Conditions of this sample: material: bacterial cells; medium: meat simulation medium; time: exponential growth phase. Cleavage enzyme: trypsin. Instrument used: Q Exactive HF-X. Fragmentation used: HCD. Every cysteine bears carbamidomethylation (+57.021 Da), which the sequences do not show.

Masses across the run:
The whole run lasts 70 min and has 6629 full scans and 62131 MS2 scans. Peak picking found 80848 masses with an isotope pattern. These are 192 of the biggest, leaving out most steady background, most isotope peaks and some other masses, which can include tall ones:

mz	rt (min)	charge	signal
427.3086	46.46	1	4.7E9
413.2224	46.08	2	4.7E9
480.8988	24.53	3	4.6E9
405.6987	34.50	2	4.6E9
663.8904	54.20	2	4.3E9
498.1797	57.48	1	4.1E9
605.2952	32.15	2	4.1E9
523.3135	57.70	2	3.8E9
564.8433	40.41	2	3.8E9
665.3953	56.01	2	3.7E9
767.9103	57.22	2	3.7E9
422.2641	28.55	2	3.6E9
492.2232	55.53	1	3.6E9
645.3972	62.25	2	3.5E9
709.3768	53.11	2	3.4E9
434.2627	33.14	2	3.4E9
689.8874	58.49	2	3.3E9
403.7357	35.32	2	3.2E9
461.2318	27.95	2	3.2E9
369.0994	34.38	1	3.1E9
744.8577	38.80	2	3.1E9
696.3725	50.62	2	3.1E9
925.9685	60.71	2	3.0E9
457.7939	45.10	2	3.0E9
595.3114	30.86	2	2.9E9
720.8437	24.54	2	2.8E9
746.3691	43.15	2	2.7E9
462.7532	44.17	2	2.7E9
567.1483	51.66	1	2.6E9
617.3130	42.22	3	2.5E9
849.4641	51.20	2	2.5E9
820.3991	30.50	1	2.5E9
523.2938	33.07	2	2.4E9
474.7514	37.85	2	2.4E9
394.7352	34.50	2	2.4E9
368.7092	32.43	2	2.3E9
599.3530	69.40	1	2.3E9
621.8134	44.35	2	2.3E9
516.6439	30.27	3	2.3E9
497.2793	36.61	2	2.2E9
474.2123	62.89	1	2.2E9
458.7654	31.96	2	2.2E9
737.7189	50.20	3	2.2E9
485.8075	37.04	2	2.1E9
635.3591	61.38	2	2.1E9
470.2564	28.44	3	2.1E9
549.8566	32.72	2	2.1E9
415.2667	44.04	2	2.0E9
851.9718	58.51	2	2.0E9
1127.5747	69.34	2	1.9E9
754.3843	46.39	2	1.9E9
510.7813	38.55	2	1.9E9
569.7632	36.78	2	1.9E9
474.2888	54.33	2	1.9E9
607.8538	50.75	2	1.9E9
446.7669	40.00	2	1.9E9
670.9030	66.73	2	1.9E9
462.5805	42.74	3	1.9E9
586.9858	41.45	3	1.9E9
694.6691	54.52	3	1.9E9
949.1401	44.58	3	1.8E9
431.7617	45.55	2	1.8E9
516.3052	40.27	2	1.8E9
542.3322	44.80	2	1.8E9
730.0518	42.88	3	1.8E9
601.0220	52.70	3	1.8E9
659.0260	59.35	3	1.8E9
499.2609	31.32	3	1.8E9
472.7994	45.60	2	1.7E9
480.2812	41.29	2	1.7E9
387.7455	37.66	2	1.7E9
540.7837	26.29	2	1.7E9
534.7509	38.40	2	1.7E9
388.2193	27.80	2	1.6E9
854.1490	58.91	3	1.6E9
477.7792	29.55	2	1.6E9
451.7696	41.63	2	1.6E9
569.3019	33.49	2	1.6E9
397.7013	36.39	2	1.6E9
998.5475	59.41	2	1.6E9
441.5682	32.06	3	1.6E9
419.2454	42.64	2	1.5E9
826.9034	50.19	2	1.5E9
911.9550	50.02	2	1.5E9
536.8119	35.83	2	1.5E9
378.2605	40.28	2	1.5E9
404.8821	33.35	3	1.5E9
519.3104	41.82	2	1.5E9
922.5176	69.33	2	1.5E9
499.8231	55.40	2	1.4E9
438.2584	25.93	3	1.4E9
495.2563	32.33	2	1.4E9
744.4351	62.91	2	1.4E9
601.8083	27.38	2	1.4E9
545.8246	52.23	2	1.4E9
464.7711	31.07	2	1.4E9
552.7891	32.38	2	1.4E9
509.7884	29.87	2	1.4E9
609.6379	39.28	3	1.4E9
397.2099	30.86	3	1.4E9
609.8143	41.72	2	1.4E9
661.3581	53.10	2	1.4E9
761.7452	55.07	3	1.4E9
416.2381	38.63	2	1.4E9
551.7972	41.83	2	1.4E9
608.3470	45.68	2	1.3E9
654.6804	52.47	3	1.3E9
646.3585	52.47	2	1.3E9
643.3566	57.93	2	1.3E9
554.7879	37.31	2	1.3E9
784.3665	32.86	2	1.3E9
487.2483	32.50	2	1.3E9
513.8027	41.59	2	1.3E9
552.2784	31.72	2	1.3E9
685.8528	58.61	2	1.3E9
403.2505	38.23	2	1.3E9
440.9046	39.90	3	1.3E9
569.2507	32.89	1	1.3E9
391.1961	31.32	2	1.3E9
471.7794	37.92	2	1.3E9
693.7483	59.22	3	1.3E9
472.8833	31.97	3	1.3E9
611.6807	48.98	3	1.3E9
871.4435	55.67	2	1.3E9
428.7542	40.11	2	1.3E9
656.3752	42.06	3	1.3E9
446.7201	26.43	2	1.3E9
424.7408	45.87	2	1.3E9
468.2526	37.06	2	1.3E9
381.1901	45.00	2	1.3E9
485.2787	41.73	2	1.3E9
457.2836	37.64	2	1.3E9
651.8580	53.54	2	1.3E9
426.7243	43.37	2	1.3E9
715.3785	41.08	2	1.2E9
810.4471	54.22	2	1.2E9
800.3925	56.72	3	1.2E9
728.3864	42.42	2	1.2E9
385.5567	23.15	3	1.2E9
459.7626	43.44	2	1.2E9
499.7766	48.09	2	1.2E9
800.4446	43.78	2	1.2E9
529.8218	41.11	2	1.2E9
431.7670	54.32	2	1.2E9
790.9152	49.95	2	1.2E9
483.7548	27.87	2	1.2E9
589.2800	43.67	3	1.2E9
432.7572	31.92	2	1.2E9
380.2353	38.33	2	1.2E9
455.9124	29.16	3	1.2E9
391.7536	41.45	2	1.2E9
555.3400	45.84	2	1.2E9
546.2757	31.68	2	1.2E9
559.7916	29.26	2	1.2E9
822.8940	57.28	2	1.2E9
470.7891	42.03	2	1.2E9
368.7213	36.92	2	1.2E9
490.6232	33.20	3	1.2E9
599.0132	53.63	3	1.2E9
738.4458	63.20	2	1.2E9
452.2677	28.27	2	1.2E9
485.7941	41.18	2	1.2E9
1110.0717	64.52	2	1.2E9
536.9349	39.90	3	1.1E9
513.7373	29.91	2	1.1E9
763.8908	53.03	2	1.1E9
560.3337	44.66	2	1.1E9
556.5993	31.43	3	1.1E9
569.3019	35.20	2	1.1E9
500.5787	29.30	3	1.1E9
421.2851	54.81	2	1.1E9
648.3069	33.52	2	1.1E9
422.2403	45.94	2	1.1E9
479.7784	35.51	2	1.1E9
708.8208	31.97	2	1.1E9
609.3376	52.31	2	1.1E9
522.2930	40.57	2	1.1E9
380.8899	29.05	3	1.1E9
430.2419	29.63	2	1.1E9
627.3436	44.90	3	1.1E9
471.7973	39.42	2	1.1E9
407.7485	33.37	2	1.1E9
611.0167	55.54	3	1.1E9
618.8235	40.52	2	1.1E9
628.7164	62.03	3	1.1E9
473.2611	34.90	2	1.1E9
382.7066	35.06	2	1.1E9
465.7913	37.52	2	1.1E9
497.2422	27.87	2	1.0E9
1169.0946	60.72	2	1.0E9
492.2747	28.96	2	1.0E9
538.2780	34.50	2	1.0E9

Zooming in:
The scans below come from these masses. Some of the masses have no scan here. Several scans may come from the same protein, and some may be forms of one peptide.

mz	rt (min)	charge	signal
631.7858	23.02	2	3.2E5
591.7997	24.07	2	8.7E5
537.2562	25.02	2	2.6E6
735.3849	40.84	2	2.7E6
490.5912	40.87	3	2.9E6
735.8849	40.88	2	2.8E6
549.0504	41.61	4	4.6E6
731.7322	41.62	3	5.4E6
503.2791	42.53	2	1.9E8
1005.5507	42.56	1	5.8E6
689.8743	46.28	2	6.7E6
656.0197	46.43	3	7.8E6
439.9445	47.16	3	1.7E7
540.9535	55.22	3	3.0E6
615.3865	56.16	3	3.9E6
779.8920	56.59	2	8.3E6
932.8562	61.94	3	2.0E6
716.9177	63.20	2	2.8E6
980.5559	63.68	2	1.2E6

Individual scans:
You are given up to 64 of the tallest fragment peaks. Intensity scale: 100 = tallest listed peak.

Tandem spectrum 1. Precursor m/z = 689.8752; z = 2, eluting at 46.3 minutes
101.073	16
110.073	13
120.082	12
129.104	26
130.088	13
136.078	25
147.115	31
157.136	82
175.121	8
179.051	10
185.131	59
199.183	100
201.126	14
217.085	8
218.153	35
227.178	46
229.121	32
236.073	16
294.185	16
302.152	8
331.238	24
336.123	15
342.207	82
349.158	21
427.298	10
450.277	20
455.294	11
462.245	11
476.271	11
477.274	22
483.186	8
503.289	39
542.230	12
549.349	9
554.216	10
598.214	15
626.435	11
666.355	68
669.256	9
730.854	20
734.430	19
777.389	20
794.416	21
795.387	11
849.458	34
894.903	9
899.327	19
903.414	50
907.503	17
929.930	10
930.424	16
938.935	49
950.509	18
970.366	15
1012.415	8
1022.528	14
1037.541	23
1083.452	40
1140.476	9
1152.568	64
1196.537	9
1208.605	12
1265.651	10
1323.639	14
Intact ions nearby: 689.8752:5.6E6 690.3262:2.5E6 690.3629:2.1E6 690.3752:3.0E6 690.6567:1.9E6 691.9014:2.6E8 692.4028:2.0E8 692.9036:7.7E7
Possible identities:
- ILDSTN[Deamidated]GQVGVFK	99%
Peak identities: 147.115 = y1 | 294.185 = y2 | 450.277 = y4 | 549.349 = y5 | 734.430 = y7 | 849.458 = y8 | 950.509 = y9 | 1037.541 = y10 | 1152.568 = y11 | 1265.651 = y12 | 227.178 = b2 | 342.207 = b3 | 129.104 = y1-H2O | 130.088 = y1-NH3 | 199.183 = a2 | 101.073 = imm. Q | 120.082 = imm. F

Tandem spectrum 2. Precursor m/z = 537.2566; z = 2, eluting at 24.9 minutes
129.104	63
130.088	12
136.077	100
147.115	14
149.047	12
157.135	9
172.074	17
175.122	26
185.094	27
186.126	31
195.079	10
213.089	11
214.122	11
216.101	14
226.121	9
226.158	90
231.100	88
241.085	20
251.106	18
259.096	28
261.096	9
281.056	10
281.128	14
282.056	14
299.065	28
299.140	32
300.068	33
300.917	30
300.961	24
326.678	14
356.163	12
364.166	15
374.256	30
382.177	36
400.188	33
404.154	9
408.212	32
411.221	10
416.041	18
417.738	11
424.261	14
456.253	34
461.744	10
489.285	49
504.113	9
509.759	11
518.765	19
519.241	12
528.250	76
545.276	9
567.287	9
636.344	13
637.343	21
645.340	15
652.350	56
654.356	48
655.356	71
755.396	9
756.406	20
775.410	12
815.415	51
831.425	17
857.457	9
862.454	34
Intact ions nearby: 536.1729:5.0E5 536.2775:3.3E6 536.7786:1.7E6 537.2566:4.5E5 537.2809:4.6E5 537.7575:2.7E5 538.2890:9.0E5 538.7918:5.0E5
Possible identities:
- EEYYDAKR	80%
Peak identities: 175.122 = y1 | 374.256 = y3 | 489.285 = y4 | 652.350 = y5 | 326.678 = y5 2+ | 815.415 = y6 | 408.212 = y6 2+ | 259.096 = b2 | 241.085 = b2-H2O | 404.154 = b3-H2O | 231.100 = a2 | 528.250 = parent-H2O 2+ | 136.077 = imm. Y

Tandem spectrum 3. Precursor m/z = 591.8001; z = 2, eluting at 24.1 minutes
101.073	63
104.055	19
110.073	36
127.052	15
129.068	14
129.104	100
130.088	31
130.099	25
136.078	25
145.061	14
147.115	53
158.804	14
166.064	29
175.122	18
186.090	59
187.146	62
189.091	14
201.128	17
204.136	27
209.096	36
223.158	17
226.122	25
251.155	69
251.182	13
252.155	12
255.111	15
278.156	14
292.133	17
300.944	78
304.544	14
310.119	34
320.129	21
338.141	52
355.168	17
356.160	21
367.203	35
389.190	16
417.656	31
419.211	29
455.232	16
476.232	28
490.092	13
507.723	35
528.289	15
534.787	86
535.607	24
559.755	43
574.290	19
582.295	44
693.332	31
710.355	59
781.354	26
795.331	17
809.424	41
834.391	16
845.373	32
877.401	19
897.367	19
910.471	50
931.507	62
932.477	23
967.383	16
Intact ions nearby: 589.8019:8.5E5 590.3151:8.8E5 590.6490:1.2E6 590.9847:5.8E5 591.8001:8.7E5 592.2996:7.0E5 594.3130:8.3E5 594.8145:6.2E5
Possible identities:
- GSQTVQSQYGK	99%
Peak identities: 147.115 = y1 | 204.136 = y2 | 367.203 = y3 | 582.295 = y5 | 710.355 = y6 | 809.424 = y7 | 910.471 = y8 | 145.061 = b2 | 129.104 = y1-H2O | 130.088 = y1-NH3 | 693.332 = y6-NH3 | 127.052 = b2-H2O | 255.111 = b3-H2O | 356.160 = b4-H2O | 455.232 = b5-H2O | 101.073 = imm. Q | 136.078 = imm. Y

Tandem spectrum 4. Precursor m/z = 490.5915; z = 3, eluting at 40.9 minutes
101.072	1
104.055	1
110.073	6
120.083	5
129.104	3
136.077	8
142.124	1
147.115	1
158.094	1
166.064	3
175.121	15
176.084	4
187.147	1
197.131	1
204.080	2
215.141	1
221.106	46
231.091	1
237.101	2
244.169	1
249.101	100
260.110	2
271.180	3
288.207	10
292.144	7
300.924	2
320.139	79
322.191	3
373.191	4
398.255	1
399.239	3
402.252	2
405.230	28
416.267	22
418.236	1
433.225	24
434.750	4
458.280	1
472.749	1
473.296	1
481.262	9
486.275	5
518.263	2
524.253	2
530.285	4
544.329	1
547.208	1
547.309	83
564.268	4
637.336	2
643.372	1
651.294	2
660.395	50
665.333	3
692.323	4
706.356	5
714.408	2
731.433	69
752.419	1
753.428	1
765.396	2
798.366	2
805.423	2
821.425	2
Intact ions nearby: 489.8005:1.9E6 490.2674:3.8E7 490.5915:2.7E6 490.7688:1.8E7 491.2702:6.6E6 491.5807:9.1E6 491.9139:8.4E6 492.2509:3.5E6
Possible identities:
- RSEIYGVFNEQK	90%
Peak identities: 147.115 = y1 | 518.263 = y4 | 665.333 = y5 | 821.425 = y7 | 373.191 = b3 | 486.275 = b4 | 706.356 = b6 | 805.423 = b7 | 129.104 = y1-H2O | 458.280 = a4 | 101.072 = imm. Q | 120.083 = imm. F | 136.077 = imm. Y
Probably mixed in: HEQNAAFMAAGIGR, charge 3, m/z 491.58; its peaks: 175.121 = y1 | 402.252 = y4 | 544.329 = y6 | 651.294 = b6 | 798.366 = b7

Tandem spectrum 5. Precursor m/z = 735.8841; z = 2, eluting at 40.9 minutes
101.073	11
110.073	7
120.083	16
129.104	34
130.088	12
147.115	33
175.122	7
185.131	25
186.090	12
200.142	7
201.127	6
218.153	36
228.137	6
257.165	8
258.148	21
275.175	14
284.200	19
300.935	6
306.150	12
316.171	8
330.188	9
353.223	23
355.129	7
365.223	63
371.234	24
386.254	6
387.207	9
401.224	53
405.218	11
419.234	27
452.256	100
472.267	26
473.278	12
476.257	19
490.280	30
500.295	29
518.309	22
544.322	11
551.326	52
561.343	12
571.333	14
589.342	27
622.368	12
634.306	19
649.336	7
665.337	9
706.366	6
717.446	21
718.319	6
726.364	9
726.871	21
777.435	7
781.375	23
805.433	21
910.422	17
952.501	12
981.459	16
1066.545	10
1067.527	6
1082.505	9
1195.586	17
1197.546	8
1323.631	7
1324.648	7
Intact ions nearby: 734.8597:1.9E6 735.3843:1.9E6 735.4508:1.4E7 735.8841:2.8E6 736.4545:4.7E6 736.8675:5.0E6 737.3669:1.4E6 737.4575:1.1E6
Possible identities:
- RSEIYGVFNEQK via the M+1 peak	99%
Peak identities: 147.115 = y1 | 275.175 = y2 | 665.337 = y5 | 649.336 = b5 | 706.366 = b6 | 805.433 = b7 | 952.501 = b8 | 1066.545 = b9 | 1195.586 = b10 | 1323.631 = b11 | 129.104 = y1-H2O | 130.088 = y1-NH3 | 257.165 = y2-H2O | 258.148 = y2-NH3 | 777.435 = a7 | 726.364 = parent-H2O 2+ | 726.871 = parent-NH3 2+ | 101.073 = imm. Q | 120.083 = imm. F

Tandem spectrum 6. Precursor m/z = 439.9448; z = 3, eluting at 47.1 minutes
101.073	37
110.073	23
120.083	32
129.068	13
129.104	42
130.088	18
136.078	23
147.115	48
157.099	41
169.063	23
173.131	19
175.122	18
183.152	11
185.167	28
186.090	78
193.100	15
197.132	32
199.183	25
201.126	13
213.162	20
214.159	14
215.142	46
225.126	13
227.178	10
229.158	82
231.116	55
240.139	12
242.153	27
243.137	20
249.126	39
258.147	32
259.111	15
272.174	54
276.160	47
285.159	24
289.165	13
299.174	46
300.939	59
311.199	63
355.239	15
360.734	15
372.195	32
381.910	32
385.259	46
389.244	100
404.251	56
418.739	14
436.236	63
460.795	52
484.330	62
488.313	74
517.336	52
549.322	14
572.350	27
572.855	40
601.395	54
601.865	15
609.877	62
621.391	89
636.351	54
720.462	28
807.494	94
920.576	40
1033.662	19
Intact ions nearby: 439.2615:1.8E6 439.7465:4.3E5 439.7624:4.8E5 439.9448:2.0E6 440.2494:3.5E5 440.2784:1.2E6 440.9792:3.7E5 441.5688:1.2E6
Possible identities: unassigned

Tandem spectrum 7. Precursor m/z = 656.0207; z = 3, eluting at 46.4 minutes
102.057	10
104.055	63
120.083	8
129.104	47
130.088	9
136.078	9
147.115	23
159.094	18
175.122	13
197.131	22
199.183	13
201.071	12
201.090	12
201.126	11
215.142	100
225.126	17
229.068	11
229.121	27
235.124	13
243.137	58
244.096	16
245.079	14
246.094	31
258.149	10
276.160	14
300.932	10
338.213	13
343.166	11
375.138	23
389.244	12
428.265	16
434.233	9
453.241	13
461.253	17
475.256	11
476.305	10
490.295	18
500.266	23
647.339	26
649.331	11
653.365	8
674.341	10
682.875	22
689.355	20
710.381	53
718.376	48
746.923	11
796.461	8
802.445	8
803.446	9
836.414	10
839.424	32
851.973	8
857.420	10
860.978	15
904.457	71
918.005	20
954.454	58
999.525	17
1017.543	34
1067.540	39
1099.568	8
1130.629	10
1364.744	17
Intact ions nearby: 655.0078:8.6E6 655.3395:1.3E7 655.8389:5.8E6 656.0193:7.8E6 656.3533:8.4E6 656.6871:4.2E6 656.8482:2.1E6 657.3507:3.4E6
Possible identities:
- MNEVKPHLLWANQVMR	99%
Peak identities: 175.122 = y1 | 647.339 = y5 | 718.376 = y6 | 904.457 = y7 | 1017.543 = y8 | 1130.629 = y9 | 1364.744 = y11 | 682.875 = y11 2+ | 746.923 = y12 2+ | 796.461 = y13 2+ | 860.978 = y14 2+ | 918.005 = y15 2+ | 246.094 = b2 | 375.138 = b3 | 836.414 = b7 | 475.256 = b8 2+ | 851.973 = y14-H2O 2+ | 229.068 = b2-NH3 | 343.166 = internal NEV | 476.305 = internal KPHL | 102.057 = imm. E | 104.055 = imm. M | 159.094 = imm. W

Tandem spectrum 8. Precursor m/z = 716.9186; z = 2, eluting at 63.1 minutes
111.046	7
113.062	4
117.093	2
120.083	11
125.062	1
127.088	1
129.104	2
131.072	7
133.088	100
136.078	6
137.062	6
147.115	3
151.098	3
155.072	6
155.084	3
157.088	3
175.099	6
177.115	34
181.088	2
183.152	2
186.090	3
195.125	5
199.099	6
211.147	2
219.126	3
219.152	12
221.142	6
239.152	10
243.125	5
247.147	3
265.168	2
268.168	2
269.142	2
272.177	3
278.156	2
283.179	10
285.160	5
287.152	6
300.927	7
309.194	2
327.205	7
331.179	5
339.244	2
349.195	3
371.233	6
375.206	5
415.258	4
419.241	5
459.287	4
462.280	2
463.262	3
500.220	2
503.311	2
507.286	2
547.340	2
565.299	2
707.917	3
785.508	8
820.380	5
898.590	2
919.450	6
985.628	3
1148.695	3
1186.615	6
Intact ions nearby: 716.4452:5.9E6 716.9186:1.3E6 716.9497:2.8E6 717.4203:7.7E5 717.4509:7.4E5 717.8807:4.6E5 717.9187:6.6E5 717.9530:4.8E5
Possible identities:
- QGVYSLPLILAMK	90%
Peak identities: 147.115 = y1 | 278.156 = y2 | 349.195 = y3 | 462.280 = y4 | 785.508 = y7 | 898.590 = y8 | 985.628 = y9 | 1148.695 = y10 | 186.090 = b2 | 285.160 = b3 | 129.104 = y1-H2O | 707.917 = parent-H2O 2+ | 136.078 = imm. Y

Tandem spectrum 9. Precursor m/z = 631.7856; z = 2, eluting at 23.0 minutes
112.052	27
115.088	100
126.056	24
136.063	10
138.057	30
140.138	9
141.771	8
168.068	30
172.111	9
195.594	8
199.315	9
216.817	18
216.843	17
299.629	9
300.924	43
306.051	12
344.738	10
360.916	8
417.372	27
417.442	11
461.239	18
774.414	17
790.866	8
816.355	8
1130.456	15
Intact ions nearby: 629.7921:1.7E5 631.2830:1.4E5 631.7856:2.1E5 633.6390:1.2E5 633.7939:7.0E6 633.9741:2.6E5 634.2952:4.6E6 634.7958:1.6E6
Possible identities: unassigned

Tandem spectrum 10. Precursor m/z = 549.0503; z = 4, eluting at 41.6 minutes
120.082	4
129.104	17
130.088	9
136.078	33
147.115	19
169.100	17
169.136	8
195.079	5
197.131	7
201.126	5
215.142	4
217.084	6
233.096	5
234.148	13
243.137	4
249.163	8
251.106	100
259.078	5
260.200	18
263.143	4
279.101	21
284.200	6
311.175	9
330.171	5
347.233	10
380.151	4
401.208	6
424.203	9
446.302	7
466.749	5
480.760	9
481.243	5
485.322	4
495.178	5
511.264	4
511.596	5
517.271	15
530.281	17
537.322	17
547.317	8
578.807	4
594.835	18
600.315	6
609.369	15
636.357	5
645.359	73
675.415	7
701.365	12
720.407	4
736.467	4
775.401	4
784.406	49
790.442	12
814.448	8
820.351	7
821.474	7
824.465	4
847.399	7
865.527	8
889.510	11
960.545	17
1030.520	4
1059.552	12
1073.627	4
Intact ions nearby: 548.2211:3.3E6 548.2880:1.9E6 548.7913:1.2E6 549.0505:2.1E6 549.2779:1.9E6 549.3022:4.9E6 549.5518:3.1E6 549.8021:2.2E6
Possible identities:
- TCIHPTHIVPVNSQYVISK	98%
Peak identities: 147.115 = y1 | 234.148 = y2 | 347.233 = y3 | 446.302 = y4 | 609.369 = y5 | 824.465 = y7 | 847.399 = b7 | 424.203 = b7 2+ | 1059.552 = b9 | 530.281 = b9 2+ | 578.807 = b10 2+ | 129.104 = y1-H2O | 130.088 = y1-NH3 | 215.142 = y4-NH3 2+ | 720.407 = y6-NH3 | 311.175 = internal PVN | 136.078 = imm. Y

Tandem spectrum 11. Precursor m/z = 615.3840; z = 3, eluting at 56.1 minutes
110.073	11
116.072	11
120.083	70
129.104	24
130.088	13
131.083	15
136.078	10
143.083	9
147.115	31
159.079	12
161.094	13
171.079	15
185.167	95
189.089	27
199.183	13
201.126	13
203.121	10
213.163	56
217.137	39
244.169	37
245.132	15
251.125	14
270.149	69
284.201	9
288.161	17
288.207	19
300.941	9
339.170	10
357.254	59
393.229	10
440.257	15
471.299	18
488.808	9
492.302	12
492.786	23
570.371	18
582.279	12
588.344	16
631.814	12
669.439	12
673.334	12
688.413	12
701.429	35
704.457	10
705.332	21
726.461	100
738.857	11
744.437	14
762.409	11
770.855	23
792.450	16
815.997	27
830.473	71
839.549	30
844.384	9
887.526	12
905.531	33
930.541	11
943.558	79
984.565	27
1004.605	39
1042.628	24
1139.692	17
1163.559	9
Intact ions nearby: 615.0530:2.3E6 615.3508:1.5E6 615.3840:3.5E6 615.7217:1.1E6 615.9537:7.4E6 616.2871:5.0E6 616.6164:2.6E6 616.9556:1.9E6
Possible identities: none found

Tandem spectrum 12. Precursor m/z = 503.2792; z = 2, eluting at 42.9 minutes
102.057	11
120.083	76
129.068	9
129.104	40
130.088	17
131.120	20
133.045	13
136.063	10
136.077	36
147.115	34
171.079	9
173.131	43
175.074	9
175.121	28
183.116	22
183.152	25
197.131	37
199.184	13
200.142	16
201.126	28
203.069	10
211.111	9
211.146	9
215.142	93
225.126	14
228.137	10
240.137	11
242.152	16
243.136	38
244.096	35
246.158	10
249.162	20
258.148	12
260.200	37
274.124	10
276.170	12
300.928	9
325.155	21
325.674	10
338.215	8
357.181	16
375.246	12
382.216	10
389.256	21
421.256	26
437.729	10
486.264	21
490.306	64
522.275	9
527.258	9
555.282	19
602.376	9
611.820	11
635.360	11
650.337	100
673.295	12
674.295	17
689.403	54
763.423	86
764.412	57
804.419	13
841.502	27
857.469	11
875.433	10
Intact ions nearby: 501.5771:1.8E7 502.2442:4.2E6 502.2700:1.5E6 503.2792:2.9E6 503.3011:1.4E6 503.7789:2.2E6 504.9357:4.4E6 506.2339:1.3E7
Possible identities:
- EILCTLTR	95%
Peak identities: 175.121 = y1 | 276.170 = y2 | 389.256 = y3 | 490.306 = y4 | 650.337 = y5 | 325.674 = y5 2+ | 763.423 = y6 | 382.216 = y6 2+ | 243.136 = b2 | 225.126 = b2-H2O | 338.215 = b3-H2O | 102.057 = a1 | 215.142 = a2 | 133.045 = imm. C(cam)

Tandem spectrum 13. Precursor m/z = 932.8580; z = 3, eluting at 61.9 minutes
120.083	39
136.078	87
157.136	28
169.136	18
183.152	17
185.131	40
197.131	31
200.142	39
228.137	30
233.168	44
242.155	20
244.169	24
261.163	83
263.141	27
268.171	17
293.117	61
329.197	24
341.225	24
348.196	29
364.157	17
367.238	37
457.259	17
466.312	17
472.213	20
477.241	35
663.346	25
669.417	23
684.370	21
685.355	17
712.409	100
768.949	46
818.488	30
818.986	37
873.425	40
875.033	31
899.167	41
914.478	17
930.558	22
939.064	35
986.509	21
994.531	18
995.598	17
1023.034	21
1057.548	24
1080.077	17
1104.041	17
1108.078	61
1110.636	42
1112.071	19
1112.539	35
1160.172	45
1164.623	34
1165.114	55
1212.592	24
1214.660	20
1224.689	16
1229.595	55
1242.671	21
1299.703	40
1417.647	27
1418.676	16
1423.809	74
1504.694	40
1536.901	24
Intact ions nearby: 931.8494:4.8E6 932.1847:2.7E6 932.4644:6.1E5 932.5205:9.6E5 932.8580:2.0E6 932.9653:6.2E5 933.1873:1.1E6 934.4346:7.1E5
Possible identities:
- LAYEVDDIQIVLPSDIDKVVIQPGR via the M+1 peak	99%
Peak identities: 329.197 = y3 | 457.259 = y4 | 669.417 = y6 | 1423.809 = y13 | 712.409 = y13 2+ | 1536.901 = y14 | 768.949 = y14 2+ | 818.488 = y15 2+ | 875.033 = y16 2+ | 939.064 = y17 2+ | 995.598 = y18 2+ | 1110.636 = y20 2+ | 1160.172 = y21 2+ | 1224.689 = y22 2+ | 185.131 = b2 | 348.196 = b3 | 477.241 = b4 | 930.558 = y17-NH3 2+ | 157.136 = a2 | 341.225 = internal QIV | 364.157 = internal AYE | 472.213 = internal DDIQ | 136.078 = imm. Y | 818.986 = y15 2+ isotope

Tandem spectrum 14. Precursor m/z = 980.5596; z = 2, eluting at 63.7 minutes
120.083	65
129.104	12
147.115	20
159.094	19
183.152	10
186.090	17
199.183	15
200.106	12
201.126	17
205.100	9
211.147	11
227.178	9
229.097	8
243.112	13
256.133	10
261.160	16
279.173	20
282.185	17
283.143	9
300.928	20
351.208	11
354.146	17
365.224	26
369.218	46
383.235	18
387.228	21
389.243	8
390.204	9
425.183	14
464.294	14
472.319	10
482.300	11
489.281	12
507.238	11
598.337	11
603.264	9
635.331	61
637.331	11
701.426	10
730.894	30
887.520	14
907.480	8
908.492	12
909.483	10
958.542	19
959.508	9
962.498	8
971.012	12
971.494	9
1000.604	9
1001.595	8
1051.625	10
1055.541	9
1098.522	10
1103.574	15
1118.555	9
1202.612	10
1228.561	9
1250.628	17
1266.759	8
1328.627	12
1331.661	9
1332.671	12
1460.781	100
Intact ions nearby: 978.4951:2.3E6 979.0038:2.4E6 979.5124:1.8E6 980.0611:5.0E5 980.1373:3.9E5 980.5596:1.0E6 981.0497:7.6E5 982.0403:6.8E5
Possible identities:
- ISVSLPLFDETNAALLEK	90%
Peak identities: 147.115 = y1 | 389.243 = y3 | 1103.574 = y10 | 1460.781 = y13 | 730.894 = y13 2+ | 201.126 = b2 | 387.228 = b4 | 129.104 = y1-H2O | 282.185 = b3-H2O | 369.218 = b4-H2O | 482.300 = b5-H2O | 120.083 = imm. F

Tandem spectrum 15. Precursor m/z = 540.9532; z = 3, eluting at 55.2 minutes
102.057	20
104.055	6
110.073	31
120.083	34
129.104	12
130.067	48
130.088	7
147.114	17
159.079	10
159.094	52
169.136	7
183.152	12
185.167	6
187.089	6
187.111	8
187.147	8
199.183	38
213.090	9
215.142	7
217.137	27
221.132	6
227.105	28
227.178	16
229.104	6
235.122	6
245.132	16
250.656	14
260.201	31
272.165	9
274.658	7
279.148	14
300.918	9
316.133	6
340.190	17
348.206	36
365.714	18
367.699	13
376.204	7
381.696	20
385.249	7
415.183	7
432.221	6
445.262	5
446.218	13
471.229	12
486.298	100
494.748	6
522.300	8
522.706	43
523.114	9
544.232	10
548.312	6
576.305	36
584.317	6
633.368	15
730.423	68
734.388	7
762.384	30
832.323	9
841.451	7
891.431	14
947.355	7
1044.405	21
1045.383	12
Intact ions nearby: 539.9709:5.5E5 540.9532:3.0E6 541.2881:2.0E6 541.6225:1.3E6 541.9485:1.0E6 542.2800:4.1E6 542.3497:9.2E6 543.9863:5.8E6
Possible identities:
- PIHPMWEPFPEIK	99%
Peak identities: 147.114 = y1 | 260.201 = y2 | 486.298 = y4 | 633.368 = y5 | 730.423 = y6 | 365.714 = y6 2+ | 348.206 = b3 | 445.262 = b4 | 576.305 = b5 | 762.384 = b6 | 381.696 = b6 2+ | 891.431 = b7 | 446.218 = b7 2+ | 494.748 = b8 2+ | 129.104 = y1-H2O | 130.088 = y1-NH3 | 841.451 = y7-H2O | 183.152 = a2 | 548.312 = a5 | 734.388 = a6 | 217.137 = internal PF-CO | 227.105 = internal EP | 229.104 = internal PM | 235.122 = internal HP | 245.132 = internal PF | 316.133 = internal WE | 340.190 = internal PEI | 415.183 = internal PMW | 471.229 = internal EPFP | 544.232 = internal PMWE | 584.317 = internal PFPEI | 102.057 = imm. E | 104.055 = imm. M | 110.073 = imm. H | 120.083 = imm. F | 159.094 = imm. W

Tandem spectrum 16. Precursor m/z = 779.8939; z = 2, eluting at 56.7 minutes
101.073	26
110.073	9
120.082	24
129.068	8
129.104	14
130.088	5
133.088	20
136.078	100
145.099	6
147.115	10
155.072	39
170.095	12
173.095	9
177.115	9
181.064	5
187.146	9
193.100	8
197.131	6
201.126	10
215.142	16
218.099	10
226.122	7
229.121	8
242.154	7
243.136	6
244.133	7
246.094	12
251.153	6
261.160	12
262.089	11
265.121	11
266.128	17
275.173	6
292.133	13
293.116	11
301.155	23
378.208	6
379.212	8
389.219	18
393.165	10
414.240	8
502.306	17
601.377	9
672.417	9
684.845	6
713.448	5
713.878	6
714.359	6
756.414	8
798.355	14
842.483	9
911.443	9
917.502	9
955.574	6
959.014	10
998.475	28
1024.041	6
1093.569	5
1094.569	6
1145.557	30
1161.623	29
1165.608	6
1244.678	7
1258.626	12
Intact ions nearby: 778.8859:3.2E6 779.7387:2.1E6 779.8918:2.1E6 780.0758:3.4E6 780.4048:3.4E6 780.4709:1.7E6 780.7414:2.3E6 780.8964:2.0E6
Possible identities:
- TAQLFSLSCFEGAK	99%
Peak identities: 147.115 = y1 | 275.173 = y3 | 798.355 = y7 | 911.443 = y8 | 998.475 = y9 | 1145.557 = y10 | 1258.626 = y11 | 173.095 = b2 | 301.155 = b3 | 414.240 = b4 | 129.104 = y1-H2O | 130.088 = y1-NH3 | 201.126 = y2-NH3 | 684.845 = y12-H2O 2+ | 145.099 = a2 | 101.073 = imm. Q | 120.082 = imm. F

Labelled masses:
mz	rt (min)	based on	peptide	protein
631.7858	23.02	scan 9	not assigned	-
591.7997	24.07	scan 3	GSQTVQSQYGK	Polyprenyl synthetase family protein (A0AAW9JWU0)
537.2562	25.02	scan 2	EEYYDAKR (uncertain)	HpcH/HpaI aldolase/citrate lyase family protein (A0AAW9JWD8), if the peptide is right
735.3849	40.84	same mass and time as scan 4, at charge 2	RSEIYGVFNEQK	HpcH/HpaI aldolase/citrate lyase family protein (A0AAW9JWD8)
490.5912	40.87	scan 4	RSEIYGVFNEQK	HpcH/HpaI aldolase/citrate lyase family protein (A0AAW9JWD8)
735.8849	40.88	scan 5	RSEIYGVFNEQK via the M+1 peak	HpcH/HpaI aldolase/citrate lyase family protein (A0AAW9JWD8)
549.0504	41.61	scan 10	TCIHPTHIVPVNSQYVISK	HpcH/HpaI aldolase/citrate lyase family protein (A0AAW9JWD8)
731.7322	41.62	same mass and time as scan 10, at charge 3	TCIHPTHIVPVNSQYVISK	HpcH/HpaI aldolase/citrate lyase family protein (A0AAW9JWD8)
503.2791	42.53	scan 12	EILCTLTR	Polyprenyl synthetase family protein (A0AAW9JWU0)
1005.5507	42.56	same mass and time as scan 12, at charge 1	EILCTLTR	Polyprenyl synthetase family protein (A0AAW9JWU0)
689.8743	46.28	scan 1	ILDSTN[Deamidated]GQVGVFK	HpcH/HpaI aldolase/citrate lyase family protein (A0AAW9JWD8)
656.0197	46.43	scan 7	MNEVKPHLLWANQVMR	HpcH/HpaI aldolase/citrate lyase family protein (A0AAW9JWD8)
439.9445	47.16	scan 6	not assigned	-
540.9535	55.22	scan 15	PIHPMWEPFPEIK	Polyprenyl synthetase family protein (A0AAW9JWU0)
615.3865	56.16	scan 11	not assigned	-
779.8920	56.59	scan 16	TAQLFSLSCFEGAK	Polyprenyl synthetase family protein (A0AAW9JWU0)
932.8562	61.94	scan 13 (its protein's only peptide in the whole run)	LAYEVDDIQIVLPSDIDKVVIQPGR via the M+1 peak	Class C sortase (A0A1D2LLJ2) (rests on one peptide)
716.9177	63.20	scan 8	QGVYSLPLILAMK	Polyprenyl synthetase family protein (A0AAW9JWU0)
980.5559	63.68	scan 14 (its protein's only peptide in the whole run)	ISVSLPLFDETNAALLEK	Class C sortase (A0A1D2LLJ2) (rests on one peptide)

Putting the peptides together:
- Scans 1, 4, 5, 7 and 10: 4 peptides of HpcH/HpaI aldolase/citrate lyase family protein (RAK27_13175, A0AAW9JWD8). These scans cover residues 322-340, 349-361 and 368-395 of its 409 residues. Scan 2 may belong here too.
- Scans 3, 8, 12, 15 and 16: 5 peptides of Polyprenyl synthetase family protein (RAK27_00710, A0AAW9JWU0). These scans cover residues 2-14, 101-111, 178-191, 240-252 and 314-321 of its 328 residues.
- Scans 13 and 14: 2 peptides of Class C sortase (CNY62_04235, A0A1D2LLJ2, Brochothrix thermosphacta). These scans cover residues 123-140 and 194-218 of its 398 residues.